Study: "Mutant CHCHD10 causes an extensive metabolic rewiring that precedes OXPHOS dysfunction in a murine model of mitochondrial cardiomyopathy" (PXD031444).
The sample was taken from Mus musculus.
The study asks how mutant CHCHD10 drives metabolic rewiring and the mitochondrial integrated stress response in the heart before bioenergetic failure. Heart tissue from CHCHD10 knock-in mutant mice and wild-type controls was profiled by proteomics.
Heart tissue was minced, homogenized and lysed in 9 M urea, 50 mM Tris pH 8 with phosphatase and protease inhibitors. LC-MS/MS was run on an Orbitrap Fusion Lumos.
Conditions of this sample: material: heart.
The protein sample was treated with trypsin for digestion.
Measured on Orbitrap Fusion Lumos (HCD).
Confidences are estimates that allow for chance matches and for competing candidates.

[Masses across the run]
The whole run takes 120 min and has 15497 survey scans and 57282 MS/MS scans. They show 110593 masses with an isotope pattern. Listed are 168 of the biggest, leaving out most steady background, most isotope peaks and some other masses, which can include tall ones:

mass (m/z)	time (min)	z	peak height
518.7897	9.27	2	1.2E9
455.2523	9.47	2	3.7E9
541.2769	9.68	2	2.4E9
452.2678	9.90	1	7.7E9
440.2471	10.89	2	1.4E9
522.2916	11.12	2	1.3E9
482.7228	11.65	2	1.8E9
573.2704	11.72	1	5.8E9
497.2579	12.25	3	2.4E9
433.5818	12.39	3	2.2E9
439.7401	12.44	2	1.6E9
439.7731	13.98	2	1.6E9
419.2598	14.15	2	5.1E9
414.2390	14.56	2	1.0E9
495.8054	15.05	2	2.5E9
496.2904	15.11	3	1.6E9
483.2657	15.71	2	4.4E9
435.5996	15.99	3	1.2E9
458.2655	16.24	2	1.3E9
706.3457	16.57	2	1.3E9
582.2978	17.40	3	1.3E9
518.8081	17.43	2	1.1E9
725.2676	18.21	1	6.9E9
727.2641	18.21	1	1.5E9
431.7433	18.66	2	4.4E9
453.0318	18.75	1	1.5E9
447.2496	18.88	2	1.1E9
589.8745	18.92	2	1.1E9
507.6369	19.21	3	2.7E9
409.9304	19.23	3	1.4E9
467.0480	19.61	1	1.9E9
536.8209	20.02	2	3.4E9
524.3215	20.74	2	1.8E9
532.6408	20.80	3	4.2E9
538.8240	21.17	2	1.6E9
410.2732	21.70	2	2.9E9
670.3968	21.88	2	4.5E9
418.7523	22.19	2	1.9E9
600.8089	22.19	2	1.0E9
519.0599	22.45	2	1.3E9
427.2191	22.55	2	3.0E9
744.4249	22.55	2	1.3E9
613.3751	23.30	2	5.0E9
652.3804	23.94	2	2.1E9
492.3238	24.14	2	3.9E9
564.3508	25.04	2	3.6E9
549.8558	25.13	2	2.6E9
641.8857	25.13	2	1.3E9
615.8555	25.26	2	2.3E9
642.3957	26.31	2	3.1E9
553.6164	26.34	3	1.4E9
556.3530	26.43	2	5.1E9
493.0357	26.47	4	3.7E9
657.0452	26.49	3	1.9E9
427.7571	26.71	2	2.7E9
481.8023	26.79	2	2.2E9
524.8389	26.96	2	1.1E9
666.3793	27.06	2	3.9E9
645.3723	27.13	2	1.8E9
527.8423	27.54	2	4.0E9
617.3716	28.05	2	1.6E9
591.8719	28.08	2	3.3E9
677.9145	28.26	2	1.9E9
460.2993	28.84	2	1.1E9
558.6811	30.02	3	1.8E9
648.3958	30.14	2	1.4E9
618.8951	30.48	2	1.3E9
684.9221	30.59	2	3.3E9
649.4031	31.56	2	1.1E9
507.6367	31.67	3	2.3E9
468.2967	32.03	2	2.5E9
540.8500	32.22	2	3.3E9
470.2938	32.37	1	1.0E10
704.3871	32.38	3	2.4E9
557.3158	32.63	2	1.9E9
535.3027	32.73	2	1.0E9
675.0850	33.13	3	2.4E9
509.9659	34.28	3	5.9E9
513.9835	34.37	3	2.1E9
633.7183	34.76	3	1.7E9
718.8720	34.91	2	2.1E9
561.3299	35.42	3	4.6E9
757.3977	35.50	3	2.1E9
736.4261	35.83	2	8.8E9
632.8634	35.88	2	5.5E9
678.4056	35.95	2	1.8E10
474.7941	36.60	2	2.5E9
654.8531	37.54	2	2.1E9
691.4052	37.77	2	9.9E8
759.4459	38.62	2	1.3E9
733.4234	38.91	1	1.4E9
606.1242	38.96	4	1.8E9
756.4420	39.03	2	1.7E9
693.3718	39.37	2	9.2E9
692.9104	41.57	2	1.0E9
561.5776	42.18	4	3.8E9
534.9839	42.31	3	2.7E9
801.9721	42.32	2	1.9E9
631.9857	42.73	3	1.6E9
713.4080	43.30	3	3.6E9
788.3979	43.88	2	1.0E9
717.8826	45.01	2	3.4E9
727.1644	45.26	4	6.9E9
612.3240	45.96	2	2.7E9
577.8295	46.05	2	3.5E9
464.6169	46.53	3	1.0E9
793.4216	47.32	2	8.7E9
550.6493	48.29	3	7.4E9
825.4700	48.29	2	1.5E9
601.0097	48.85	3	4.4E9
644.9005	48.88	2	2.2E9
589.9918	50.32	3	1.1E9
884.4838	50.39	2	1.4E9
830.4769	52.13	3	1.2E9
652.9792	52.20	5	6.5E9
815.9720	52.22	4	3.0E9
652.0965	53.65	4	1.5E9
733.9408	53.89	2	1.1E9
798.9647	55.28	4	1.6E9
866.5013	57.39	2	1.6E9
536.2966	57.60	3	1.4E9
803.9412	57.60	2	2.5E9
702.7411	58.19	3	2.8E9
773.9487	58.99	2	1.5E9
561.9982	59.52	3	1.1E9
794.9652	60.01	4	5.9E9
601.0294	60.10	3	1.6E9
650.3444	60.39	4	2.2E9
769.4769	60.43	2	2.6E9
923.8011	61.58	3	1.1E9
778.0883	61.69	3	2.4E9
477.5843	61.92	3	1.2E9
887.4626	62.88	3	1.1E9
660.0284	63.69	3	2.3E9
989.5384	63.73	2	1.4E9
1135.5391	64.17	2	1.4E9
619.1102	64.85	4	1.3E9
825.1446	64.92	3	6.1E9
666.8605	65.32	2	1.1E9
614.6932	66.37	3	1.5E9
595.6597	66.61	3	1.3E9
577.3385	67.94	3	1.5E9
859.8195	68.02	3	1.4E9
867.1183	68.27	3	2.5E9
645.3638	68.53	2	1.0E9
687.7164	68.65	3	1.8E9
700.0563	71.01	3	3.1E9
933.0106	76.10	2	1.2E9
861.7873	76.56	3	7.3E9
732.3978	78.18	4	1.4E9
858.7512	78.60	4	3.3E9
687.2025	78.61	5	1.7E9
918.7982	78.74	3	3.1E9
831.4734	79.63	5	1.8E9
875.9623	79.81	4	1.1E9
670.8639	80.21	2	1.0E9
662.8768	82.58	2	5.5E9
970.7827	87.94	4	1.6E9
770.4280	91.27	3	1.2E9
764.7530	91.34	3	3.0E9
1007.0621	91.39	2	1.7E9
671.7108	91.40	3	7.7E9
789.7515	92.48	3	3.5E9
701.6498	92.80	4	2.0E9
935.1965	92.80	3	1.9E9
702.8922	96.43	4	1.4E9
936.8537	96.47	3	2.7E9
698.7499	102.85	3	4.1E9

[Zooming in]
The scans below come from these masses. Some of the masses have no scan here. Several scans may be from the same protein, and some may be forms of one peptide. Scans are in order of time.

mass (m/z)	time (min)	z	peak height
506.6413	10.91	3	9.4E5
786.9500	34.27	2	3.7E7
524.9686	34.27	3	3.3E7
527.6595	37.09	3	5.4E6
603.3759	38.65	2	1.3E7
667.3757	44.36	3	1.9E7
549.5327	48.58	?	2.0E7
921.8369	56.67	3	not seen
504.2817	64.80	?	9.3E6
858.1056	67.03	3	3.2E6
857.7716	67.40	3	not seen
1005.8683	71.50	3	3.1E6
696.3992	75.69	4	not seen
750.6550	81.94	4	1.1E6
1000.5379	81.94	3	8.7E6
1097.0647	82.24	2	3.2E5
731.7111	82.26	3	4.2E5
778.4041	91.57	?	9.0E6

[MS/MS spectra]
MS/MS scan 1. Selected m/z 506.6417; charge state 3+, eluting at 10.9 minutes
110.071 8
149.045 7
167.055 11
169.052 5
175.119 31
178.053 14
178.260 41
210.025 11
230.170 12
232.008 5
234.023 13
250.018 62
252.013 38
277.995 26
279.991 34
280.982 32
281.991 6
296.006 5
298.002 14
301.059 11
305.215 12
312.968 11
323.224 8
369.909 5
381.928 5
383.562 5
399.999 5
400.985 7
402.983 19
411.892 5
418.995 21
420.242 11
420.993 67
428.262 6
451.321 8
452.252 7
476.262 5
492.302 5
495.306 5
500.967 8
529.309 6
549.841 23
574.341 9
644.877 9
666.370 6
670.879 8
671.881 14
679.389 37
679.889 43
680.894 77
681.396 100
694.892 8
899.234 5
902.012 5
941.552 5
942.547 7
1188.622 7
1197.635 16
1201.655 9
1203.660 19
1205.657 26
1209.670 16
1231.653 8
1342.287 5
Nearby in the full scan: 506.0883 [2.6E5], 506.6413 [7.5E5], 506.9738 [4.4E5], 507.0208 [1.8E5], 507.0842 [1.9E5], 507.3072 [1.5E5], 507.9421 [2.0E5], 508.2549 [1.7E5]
Matches:
1. [TMTpro]-DK[TMTpro]HTGPVR	0.90
Protein: Protein transport protein Sec31A (Sec31a, Q3UPL0)
Fragment annotation:
- 110.071: immonium H
- 175.119: y1
- 305.215: cleaved tag
- 420.242: b1
- 428.262: y4
- 495.306: b3 2+
- 500.967: prec-NH3 3+
- 529.309: y5
- 549.841: y7 2+
- 574.341: b5 2+
- 666.370: y6

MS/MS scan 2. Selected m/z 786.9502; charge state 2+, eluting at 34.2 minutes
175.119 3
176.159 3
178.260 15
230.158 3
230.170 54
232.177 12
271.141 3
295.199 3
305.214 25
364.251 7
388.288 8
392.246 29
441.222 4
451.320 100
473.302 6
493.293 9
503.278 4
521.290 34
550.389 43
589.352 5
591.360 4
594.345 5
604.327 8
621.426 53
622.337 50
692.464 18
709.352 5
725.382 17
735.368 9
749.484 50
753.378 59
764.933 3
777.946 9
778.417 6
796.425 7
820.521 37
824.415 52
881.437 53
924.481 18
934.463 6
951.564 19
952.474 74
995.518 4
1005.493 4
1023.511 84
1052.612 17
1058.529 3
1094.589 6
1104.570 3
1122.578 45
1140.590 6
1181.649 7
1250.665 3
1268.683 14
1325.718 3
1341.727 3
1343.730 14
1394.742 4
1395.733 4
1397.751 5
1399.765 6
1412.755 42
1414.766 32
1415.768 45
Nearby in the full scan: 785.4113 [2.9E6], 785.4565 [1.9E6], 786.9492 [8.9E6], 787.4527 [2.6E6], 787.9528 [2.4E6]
Matches:
1. [TMTpro]-SETMAGAAVK[TMTpro]	0.99
Protein: NAD(P)H-hydrate epimerase (Naxe, Q8K4Z3)
Fragment annotation:
- 271.141: internal AGAA
- 305.214: cleaved tag
- 364.251: a1
- 392.246: b1
- 451.320: y1
- 493.293: a2
- 503.278: b2-H2O
- 521.290: b2
- 550.389: y2
- 594.345: a3
- 604.327: b3-H2O
- 621.426: y3
- 622.337: b3
- 692.464: y4
- 725.382: a4
- 735.368: b4-H2O
- 749.484: y5
- 753.378: b4
- 777.946: prec-H2O 2+
- 796.425: a5
- 820.521: y6
- 824.415: b5
- 881.437: b6
- 924.481: a7
- 934.463: b7-H2O
- 951.564: y7
- 952.474: b7
- 995.518: a8
- 1005.493: b8-H2O
- 1023.511: b8
- 1052.612: y8
- 1094.589: a9
- 1104.570: b9-H2O
- 1122.578: b9
- 1181.649: y9

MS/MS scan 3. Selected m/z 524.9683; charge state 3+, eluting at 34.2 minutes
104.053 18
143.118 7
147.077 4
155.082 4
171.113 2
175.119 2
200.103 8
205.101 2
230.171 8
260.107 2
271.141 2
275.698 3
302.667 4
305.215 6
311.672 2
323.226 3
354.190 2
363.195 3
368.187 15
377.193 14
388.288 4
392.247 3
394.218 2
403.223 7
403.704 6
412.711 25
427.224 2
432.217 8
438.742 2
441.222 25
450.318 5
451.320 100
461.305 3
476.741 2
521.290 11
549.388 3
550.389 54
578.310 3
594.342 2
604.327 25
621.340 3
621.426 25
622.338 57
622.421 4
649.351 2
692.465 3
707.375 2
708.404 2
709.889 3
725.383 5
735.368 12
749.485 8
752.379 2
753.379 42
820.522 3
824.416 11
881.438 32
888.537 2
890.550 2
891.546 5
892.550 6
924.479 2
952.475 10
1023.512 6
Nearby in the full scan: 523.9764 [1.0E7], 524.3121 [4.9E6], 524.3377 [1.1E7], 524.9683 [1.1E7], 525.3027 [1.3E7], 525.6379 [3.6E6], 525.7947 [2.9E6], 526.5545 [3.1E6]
The same neutral mass as scan 2, in a different charge state and at about the same time. The peaks in common include that scan's b7, b8, y1, y2, y3, y4, y5 and y6.
Matches:
1. [TMTpro]-SETMAGAAVK[TMTpro]	0.99
Protein: NAD(P)H-hydrate epimerase (Naxe, Q8K4Z3)
Fragment annotation:
- 104.053: immonium M
- 143.118: internal AV-CO
- 171.113: internal AV
- 200.103: internal AGA
- 260.107: internal MAG
- 271.141: internal AGAA
- 275.698: y2 2+
- 305.215: cleaved tag
- 392.247: b1
- 451.320: y1
- 521.290: b2
- 550.389: y2
- 594.342: a3
- 604.327: b3-H2O
- 621.426: y3
- 622.338: b3
- 692.465: y4
- 725.383: a4
- 735.368: b4-H2O
- 749.485: y5
- 753.379: b4
- 820.522: y6
- 824.416: b5
- 881.438: b6
- 924.479: a7
- 952.475: b7
- 1023.512: b8

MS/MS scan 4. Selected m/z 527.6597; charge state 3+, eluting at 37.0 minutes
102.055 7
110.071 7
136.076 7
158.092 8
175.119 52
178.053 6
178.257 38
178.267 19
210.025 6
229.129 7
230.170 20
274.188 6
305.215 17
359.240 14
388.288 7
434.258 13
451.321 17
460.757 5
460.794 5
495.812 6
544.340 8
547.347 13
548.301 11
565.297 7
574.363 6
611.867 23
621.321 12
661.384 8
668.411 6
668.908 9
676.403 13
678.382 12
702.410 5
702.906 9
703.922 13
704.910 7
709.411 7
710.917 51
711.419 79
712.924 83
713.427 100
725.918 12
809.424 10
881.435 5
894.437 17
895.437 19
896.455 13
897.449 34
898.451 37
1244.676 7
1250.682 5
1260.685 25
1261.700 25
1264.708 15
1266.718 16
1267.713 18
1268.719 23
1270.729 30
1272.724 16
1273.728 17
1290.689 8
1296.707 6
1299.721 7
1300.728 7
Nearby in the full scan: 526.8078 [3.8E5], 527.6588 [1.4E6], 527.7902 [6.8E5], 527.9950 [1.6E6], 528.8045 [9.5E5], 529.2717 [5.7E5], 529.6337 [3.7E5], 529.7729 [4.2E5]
Matches:
1. [TMTpro]-ENLK[TMTpro]EIAR	0.99
Protein: Methylmalonate-semialdehyde/malonate-semialdehyde dehydrogenase [acylating], mitochondrial (Aldh6a1, Q9EQ20)
Fragment annotation:
- 102.055: immonium E
- 158.092: y1-NH3
- 175.119: y1
- 229.129: y2-NH3
- 305.215: cleaved tag
- 359.240: y3
- 434.258: b1
- 460.794: y5 2+
- 547.347: b4 2+
- 548.301: b2
- 574.363: y7 2+
- 611.867: b5 2+
- 661.384: b3
- 668.411: b6 2+
- 668.908: b6 2+ 13C
- 703.922: b7 2+

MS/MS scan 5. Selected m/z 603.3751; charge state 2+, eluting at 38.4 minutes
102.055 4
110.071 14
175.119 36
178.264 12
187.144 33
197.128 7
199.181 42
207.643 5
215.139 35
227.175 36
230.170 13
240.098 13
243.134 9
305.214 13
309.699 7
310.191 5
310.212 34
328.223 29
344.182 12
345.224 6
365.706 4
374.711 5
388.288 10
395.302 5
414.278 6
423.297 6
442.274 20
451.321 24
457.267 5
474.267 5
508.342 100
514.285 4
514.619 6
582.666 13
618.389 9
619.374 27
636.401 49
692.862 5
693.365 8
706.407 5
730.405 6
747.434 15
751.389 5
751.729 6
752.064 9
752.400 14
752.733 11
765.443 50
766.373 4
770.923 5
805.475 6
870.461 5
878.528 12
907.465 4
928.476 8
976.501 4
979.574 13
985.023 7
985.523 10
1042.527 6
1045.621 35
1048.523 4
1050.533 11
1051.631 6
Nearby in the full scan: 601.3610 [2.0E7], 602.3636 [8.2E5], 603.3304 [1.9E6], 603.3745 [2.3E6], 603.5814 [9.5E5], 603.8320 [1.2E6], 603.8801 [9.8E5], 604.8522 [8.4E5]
Matches:
1. LITLEQGK[TMTpro]	0.99
Protein: Methylmalonate-semialdehyde/malonate-semialdehyde dehydrogenase [acylating], mitochondrial (Aldh6a1, Q9EQ20)
Fragment annotation:
- 102.055: immonium E
- 187.144: internal IT-CO
- 197.128: internal IT-H2O
- 199.181: a2
- 215.139: internal IT
- 227.175: b2
- 243.134: internal LE
- 305.214: cleaved tag
- 310.212: b3-H2O
- 328.223: b3
- 344.182: internal TLE
- 374.711: y4-NH3 2+
- 423.297: b4-H2O
- 451.321: y1
- 457.267: internal ITLE
- 508.342: y2
- 618.389: y3-H2O
- 619.374: y3-NH3
- 636.401: y3
- 747.434: y4-H2O
- 765.443: y4
- 878.528: y5
- 979.574: y6

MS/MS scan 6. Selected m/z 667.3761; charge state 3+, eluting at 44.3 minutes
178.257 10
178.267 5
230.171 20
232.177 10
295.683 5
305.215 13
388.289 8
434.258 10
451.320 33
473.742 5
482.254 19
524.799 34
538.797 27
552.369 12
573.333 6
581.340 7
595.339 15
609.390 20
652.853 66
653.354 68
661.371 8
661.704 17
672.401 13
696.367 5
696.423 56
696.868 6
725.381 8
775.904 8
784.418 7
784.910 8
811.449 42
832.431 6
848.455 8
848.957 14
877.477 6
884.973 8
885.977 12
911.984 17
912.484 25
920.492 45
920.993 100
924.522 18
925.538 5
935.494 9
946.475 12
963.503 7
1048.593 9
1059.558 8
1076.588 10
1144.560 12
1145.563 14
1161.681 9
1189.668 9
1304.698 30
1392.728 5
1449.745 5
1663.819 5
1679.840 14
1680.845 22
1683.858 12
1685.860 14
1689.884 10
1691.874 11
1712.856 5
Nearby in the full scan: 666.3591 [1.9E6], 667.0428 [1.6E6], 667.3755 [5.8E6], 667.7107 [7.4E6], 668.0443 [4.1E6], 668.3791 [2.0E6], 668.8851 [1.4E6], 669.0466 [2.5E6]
Matches:
1. [TMTpro]-ERVC[Carbamidomethyl]NLIDSGTK[TMTpro]	0.99
Protein: Methylmalonate-semialdehyde/malonate-semialdehyde dehydrogenase [acylating], mitochondrial (Aldh6a1, Q9EQ20)
Fragment annotation:
- 295.683: b2 2+
- 305.215: cleaved tag
- 434.258: b1
- 451.320: y1
- 473.742: b5-NH3 2+
- 482.254: b5 2+
- 538.797: b6 2+
- 552.369: y2
- 573.333: b2-NH3
- 595.339: b7 2+
- 609.390: y3
- 652.853: b8 2+
- 653.354: b8 2+ 13C
- 661.371: prec-H2O 3+
- 661.704: prec-NH3 3+
- 672.401: b3-NH3
- 696.367: b9 2+
- 696.423: y4
- 696.868: b9 2+ 13C
- 811.449: y5
- 832.431: b4-NH3
- 946.475: b5-NH3
- 963.503: b5
- 1048.593: a6
- 1059.558: b6-NH3
- 1076.588: b6
- 1161.681: a7
- 1189.668: b7
- 1304.698: b8

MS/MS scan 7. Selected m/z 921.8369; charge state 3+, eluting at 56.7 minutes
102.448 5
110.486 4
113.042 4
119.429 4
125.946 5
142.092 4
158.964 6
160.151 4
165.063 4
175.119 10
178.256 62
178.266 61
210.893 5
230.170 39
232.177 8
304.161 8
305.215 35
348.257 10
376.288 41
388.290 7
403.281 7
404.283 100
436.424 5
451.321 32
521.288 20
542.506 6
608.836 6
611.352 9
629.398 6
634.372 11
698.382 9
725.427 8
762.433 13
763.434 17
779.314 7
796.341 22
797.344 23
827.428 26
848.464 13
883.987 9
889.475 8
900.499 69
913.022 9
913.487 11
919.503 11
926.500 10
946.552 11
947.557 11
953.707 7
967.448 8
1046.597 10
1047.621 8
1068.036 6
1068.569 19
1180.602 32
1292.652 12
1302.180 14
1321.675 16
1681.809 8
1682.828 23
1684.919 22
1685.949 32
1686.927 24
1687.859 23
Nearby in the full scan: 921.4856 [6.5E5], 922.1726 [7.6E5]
Matches:
1. [TMTpro]-VPQSTK[TMTpro]AEMDAAVESC[Carbamidomethyl]K[TMTpro]	0.99
Protein: Methylmalonate-semialdehyde/malonate-semialdehyde dehydrogenase [acylating], mitochondrial (Aldh6a1, Q9EQ20)
Fragment annotation:
- 305.215: cleaved tag
- 376.288: a1
- 404.283: b1
- 451.321: y1
- 611.352: y2
- 629.398: b3
- 698.382: y3
- 725.427: b8 2+
- 827.428: y4
- 848.464: b10 2+
- 883.987: b11 2+
- 919.503: b12 2+
- 926.500: y5
- 1068.569: y7
- 1180.602: y16 2+
Likely interfering peptide: [TMTpro]-TDIQIAVPSGC[Carbamidomethyl]YGR (2+, m/z 920.98): y1 175.119, b2 521.288, b3 634.372, b4 762.433, y7 796.341, b6 946.552

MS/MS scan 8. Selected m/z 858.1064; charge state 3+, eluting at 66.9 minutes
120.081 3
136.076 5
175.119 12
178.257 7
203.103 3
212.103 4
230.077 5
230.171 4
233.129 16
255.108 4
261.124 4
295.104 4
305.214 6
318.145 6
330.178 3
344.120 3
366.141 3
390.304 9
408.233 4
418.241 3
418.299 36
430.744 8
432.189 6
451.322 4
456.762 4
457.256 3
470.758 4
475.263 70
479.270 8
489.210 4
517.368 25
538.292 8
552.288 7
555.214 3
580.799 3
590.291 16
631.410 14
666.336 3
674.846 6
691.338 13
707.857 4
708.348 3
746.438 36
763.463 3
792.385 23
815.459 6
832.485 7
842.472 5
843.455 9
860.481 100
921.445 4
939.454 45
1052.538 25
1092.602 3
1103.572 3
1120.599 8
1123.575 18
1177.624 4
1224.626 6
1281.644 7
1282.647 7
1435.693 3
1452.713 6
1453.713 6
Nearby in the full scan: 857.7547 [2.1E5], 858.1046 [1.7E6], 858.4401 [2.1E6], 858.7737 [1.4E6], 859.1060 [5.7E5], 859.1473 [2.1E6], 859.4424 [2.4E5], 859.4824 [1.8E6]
Matches:
1. [TMTpro]-IVNDNPYGNGTAIFTTN[Deamidated]GATAR	0.99
Protein: Methylmalonate-semialdehyde/malonate-semialdehyde dehydrogenase [acylating], mitochondrial (Aldh6a1, Q9EQ20)
Fragment annotation:
- 120.081: immonium F
- 136.076: immonium Y
- 175.119: y1
- 203.103: internal TT
- 212.103: internal NP
- 230.077: internal ND
- 233.129: internal PY-CO
- 261.124: internal PY
- 305.214: cleaved tag
- 318.145: internal PYG
- 330.178: y3-NH3
- 344.120: internal NDN
- 390.304: a1
- 418.241: y4
- 418.299: b1
- 432.189: internal NPYG
- 457.256: y5-H2O
- 475.263: y5
- 489.210: internal PYGNG
- 517.368: b2
- 590.291: y6
- 631.410: b3
- 691.338: y7
- 746.438: b4
- 792.385: y8
- 832.485: a5
- 842.472: b5-H2O
- 843.455: b5-NH3
- 860.481: b5
- 921.445: y9-H2O
- 939.454: y9
- 1052.538: y10
- 1092.602: a7
- 1103.572: b7-NH3
- 1120.599: b7
- 1123.575: y11
- 1177.624: b8
- 1224.626: y12
- 1281.644: y13
- 1282.647: y13 13C
- 1435.693: y15-NH3
- 1452.713: y15
- 1453.713: y15 13C

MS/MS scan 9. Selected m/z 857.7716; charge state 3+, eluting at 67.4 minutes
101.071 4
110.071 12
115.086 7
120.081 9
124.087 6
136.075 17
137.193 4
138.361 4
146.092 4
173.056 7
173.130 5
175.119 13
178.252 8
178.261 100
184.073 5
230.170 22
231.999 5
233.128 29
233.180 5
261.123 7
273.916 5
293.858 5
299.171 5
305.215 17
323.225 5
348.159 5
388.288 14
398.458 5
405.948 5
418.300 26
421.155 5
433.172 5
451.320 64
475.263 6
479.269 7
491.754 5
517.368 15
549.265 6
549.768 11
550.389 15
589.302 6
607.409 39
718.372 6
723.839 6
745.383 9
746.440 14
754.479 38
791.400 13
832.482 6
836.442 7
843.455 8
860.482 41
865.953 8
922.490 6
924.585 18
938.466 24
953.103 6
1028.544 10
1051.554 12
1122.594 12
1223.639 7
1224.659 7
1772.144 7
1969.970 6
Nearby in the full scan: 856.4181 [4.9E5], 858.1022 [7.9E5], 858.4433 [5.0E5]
Relative to scan 8, this peptide measures about 1.00 Da lighter. Shared peaks include that scan's b1, b2, b4, b5, y1 and y5. Moved by the same mass: scan 8's y9 to 938.466, y10 to 1051.554, y11 to 1122.594, y12 to 1223.639.
Matches:
1. [TMTpro]-IVNDNPYGNGTAIFTTNGATAR	0.90
Protein: Methylmalonate-semialdehyde/malonate-semialdehyde dehydrogenase [acylating], mitochondrial (Aldh6a1, Q9EQ20)
Fragment annotation:
- 120.081: immonium F
- 136.075: immonium Y
- 175.119: y1
- 305.215: cleaved tag
- 418.300: b1
- 475.263: y5
- 517.368: b2
- 589.302: y6
- 746.440: b4
- 791.400: y8
- 832.482: a5
- 843.455: b5-NH3
- 860.482: b5
- 938.466: y9
- 1051.554: y10
- 1122.594: y11
- 1223.639: y12

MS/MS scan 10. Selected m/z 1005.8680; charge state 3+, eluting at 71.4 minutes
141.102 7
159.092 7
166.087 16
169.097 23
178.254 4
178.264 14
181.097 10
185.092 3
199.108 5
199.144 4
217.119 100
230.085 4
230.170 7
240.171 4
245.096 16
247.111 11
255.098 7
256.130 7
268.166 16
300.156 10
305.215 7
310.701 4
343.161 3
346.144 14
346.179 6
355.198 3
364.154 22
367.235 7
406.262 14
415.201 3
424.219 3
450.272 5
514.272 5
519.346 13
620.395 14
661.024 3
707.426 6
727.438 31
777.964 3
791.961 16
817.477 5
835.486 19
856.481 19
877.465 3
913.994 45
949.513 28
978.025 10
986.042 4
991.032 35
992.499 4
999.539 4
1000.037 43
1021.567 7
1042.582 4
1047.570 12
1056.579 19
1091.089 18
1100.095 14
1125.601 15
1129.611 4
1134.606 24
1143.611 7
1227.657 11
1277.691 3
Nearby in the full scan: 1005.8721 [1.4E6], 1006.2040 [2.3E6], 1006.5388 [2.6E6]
Matches:
1. [TMTpro]-TITSQWK[TMTpro]EEDATLSSPAVVM[Oxidation]PT	0.99
Protein: Methylmalonate-semialdehyde/malonate-semialdehyde dehydrogenase [acylating], mitochondrial (Aldh6a1, Q9EQ20)
Fragment annotation:
- 141.102: internal PA-CO
- 159.092: immonium W
- 169.097: internal PA
- 185.092: internal SP
- 199.108: y2-H2O
- 199.144: internal VV
- 217.119: y2
- 245.096: internal M[Oxidation]P
- 247.111: internal VM[Oxidation]
- 256.130: internal SPA
- 268.166: internal PAV
- 300.156: y3-CH4SO
- 305.215: cleaved tag
- 343.161: internal SSPA
- 346.144: y3-H2O
- 346.179: internal VVM[Oxidation]
- 355.198: internal SPAV
- 364.154: y3
- 367.235: internal PAVV
- 406.262: b1
- 514.272: internal PAVVM[Oxidation]
- 519.346: b2
- 620.395: b3
- 707.426: b4
- 727.438: b7 2+
- 791.961: b8 2+
- 817.477: b5-H2O
- 835.486: b5
- 856.481: b9 2+
- 913.994: b10 2+
- 949.513: b11 2+
- 991.032: b12-H2O 2+
- 1000.037: b12 2+
- 1021.567: b6
- 1047.570: b13-H2O 2+
- 1056.579: b13 2+
- 1091.089: b14-H2O 2+
- 1100.095: b14 2+
- 1134.606: b15-H2O 2+
- 1143.611: b15 2+
- 1227.657: b17 2+

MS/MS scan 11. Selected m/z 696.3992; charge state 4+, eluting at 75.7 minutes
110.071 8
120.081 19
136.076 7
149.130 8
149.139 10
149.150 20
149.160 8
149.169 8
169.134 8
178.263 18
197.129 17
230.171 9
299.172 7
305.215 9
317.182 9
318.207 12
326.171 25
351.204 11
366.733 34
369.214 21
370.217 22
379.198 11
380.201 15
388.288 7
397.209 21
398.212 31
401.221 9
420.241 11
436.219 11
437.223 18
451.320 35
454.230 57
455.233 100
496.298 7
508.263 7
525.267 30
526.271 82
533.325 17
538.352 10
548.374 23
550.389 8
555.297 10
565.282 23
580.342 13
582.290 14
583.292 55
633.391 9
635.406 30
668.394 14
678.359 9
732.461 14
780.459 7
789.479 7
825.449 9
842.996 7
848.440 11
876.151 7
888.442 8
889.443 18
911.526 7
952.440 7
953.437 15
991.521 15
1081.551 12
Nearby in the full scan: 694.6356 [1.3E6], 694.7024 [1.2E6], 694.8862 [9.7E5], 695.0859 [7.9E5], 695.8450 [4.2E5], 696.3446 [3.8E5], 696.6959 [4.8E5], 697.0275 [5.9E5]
Matches:
1. [TMTpro]-GTQAGEIHDLK[TMTpro]DMLDVK[TMTpro]	0.90
Protein: ELKS/Rab6-interacting/CAST family member 1 (Erc1, Q99MI1)
Fragment annotation:
- 110.071: immonium H
- 305.215: cleaved tag
- 451.320: y1
- 550.389: y2
- 842.996: y9 2+
- 848.440: b6
- 911.526: y10 2+

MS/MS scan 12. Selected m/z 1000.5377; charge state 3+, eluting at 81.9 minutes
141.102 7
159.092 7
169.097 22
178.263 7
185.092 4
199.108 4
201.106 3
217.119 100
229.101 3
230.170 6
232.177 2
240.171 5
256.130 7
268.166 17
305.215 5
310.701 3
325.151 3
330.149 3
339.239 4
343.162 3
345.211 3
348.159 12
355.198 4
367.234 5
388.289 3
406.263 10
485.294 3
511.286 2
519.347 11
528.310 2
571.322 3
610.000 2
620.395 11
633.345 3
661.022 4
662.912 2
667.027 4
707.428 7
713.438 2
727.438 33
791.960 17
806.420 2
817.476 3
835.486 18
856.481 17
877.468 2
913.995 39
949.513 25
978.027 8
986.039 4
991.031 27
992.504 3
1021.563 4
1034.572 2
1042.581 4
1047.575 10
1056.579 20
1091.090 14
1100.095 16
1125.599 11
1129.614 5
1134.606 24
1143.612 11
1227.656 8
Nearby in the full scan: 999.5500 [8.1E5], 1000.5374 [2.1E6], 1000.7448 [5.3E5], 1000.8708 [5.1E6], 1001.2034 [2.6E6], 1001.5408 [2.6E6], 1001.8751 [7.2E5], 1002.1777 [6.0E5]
Against scan 10, this peptide measures about 15.99 Da lighter. Recurring here: scan 10's b9 2+, b10 2+, b11 2+, b13 2+, b14 2+, b15 2+, b17 2+ and y2. Moved by the same mass: that scan's y3 to 348.159.
Matches:
1. [TMTpro]-TITSQWK[TMTpro]EEDATLSSPAVVMPT	0.99
Protein: Methylmalonate-semialdehyde/malonate-semialdehyde dehydrogenase [acylating], mitochondrial (Aldh6a1, Q9EQ20)
Fragment annotation:
- 141.102: internal PA-CO
- 159.092: immonium W
- 169.097: internal PA
- 185.092: internal SP
- 199.108: y2-H2O
- 201.106: internal MP-CO
- 217.119: y2
- 229.101: internal MP
- 256.130: internal SPA
- 268.166: internal PAV
- 305.215: cleaved tag
- 330.149: y3-H2O
- 343.162: internal SSPA
- 348.159: y3
- 355.198: internal SPAV
- 367.234: internal PAVV
- 406.263: b1
- 519.347: b2
- 620.395: b3
- 707.428: b4
- 727.438: b7 2+
- 791.960: b8 2+
- 806.420: internal K[TMTpro]EED
- 817.476: b5-H2O
- 835.486: b5
- 856.481: b9 2+
- 913.995: b10 2+
- 949.513: b11 2+
- 991.031: b12-H2O 2+
- 1021.563: b6
- 1047.575: b13-H2O 2+
- 1056.579: b13 2+
- 1091.090: b14-H2O 2+
- 1100.095: b14 2+
- 1134.606: b15-H2O 2+
- 1143.612: b15 2+
- 1227.656: b17 2+

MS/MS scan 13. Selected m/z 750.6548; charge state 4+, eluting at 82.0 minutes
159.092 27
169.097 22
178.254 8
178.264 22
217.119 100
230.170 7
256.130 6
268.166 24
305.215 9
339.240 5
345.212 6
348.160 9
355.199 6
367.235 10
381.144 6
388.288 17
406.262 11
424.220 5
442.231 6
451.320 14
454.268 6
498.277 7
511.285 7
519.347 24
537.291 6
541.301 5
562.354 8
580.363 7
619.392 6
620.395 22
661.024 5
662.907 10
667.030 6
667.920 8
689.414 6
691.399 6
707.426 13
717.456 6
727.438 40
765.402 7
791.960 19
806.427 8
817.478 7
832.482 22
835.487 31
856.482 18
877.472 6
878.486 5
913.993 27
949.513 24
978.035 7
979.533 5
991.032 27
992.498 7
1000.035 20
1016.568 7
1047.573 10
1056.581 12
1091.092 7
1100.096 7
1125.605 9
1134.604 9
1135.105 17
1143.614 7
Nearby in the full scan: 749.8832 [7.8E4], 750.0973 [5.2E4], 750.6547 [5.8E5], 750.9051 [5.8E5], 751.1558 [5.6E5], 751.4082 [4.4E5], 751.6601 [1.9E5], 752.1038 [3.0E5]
Same neutral mass as scan 12, in a different charge state and at about the same time. Recurring here: that scan's b9 2+, b10 2+, b11 2+, b13 2+, b14 2+, b15 2+, y2 and y3.
Matches:
1. [TMTpro]-TITSQWK[TMTpro]EEDATLSSPAVVMPT	0.99
Protein: Methylmalonate-semialdehyde/malonate-semialdehyde dehydrogenase [acylating], mitochondrial (Aldh6a1, Q9EQ20)
Fragment annotation:
- 159.092: immonium W
- 169.097: internal PA
- 217.119: y2
- 256.130: internal SPA
- 268.166: internal PAV
- 305.215: cleaved tag
- 348.160: y3
- 355.199: internal SPAV
- 367.235: internal PAVV
- 406.262: b1
- 498.277: internal PAVVM
- 519.347: b2
- 562.354: internal K[TMTpro]E
- 619.392: internal WK[TMTpro]
- 620.395: b3
- 689.414: b4-H2O
- 691.399: internal K[TMTpro]EE
- 707.426: b4
- 727.438: b7 2+
- 791.960: b8 2+
- 806.427: internal K[TMTpro]EED
- 817.478: b5-H2O
- 835.487: b5
- 856.482: b9 2+
- 877.472: internal WK[TMTpro]EE
- 913.993: b10 2+
- 949.513: b11 2+
- 991.032: b12-H2O 2+
- 1000.035: b12 2+
- 1047.573: b13-H2O 2+
- 1056.581: b13 2+
- 1091.092: b14-H2O 2+
- 1100.096: b14 2+
- 1134.604: b15-H2O 2+
- 1135.105: b15-NH3 2+
- 1143.614: b15 2+

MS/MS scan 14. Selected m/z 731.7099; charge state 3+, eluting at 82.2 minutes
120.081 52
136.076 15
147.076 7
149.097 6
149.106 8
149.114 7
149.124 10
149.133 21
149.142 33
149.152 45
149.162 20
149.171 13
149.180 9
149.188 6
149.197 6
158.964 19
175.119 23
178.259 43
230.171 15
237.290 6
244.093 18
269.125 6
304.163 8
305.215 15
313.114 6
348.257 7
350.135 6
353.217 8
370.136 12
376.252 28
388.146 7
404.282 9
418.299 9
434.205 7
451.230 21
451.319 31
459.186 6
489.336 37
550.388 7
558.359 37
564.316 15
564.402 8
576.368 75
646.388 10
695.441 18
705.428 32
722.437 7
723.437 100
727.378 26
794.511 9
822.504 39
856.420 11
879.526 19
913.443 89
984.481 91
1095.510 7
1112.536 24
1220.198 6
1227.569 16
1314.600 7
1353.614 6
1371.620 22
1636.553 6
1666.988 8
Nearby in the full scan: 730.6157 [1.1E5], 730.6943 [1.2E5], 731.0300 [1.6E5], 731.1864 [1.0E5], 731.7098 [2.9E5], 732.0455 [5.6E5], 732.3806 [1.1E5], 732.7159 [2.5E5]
Matches:
1. [TMTpro]-AISFVGSN[Deamidated]QAGEYIFER	0.98
Protein: Methylmalonate-semialdehyde/malonate-semialdehyde dehydrogenase [acylating], mitochondrial (Aldh6a1, Q9EQ20)
Fragment annotation:
- 120.081: immonium F
- 136.076: immonium Y
- 175.119: y1
- 244.093: internal N[Deamidated]Q
- 304.163: y2
- 305.215: cleaved tag
- 348.257: a1
- 350.135: internal GEY
- 376.252: b1
- 388.146: internal GSN[Deamidated]Q
- 434.205: y3-NH3
- 451.230: y3
- 489.336: b2
- 558.359: b3-H2O
- 564.316: y4
- 576.368: b3
- 695.441: a4
- 705.428: b4-H2O
- 723.437: b4
- 727.378: y5
- 794.511: a5
- 822.504: b5
- 856.420: y6
- 879.526: b6
- 913.443: y7
- 984.481: y8
- 1095.510: y9-NH3
- 1112.536: y9
- 1227.569: y10
- 1314.600: y11
- 1353.614: y12-H2O
- 1371.620: y12

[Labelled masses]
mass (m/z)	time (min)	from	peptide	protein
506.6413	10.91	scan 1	[TMTpro]-DK[TMTpro]HTGPVR	Sec31a
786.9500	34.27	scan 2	[TMTpro]-SETMAGAAVK[TMTpro]	Naxe
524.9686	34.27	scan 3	[TMTpro]-SETMAGAAVK[TMTpro]	Naxe
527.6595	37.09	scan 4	[TMTpro]-ENLK[TMTpro]EIAR	Aldh6a1
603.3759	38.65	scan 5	LITLEQGK[TMTpro]	Aldh6a1
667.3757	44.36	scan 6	[TMTpro]-ERVC[Carbamidomethyl]NLIDSGTK[TMTpro]	Aldh6a1
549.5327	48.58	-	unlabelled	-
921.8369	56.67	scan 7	[TMTpro]-VPQSTK[TMTpro]AEMDAAVESC[Carbamidomethyl]K[TMTpro]	Aldh6a1
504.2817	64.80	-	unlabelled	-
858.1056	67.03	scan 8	[TMTpro]-IVNDNPYGNGTAIFTTN[Deamidated]GATAR	Aldh6a1
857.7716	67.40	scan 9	[TMTpro]-IVNDNPYGNGTAIFTTNGATAR	Aldh6a1
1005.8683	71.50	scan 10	[TMTpro]-TITSQWK[TMTpro]EEDATLSSPAVVM[Oxidation]PT	Aldh6a1
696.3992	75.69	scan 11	[TMTpro]-GTQAGEIHDLK[TMTpro]DMLDVK[TMTpro]	Erc1
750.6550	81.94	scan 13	[TMTpro]-TITSQWK[TMTpro]EEDATLSSPAVVMPT	Aldh6a1
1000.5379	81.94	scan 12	[TMTpro]-TITSQWK[TMTpro]EEDATLSSPAVVMPT	Aldh6a1
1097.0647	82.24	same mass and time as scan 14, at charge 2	[TMTpro]-AISFVGSN[Deamidated]QAGEYIFER	Aldh6a1
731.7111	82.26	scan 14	[TMTpro]-AISFVGSN[Deamidated]QAGEYIFER	Aldh6a1
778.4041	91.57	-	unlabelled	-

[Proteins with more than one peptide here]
- Scans 4, 5, 6, 7, 8, 9, 10, 12, 13 and 14: 7 peptides of Methylmalonate-semialdehyde/malonate-semialdehyde dehydrogenase [acylating], mitochondrial (Aldh6a1, Q9EQ20). These scans cover residues 71-87, 114-129, 256-272, 365-376, 437-458 and 511-532 of its 535 residues.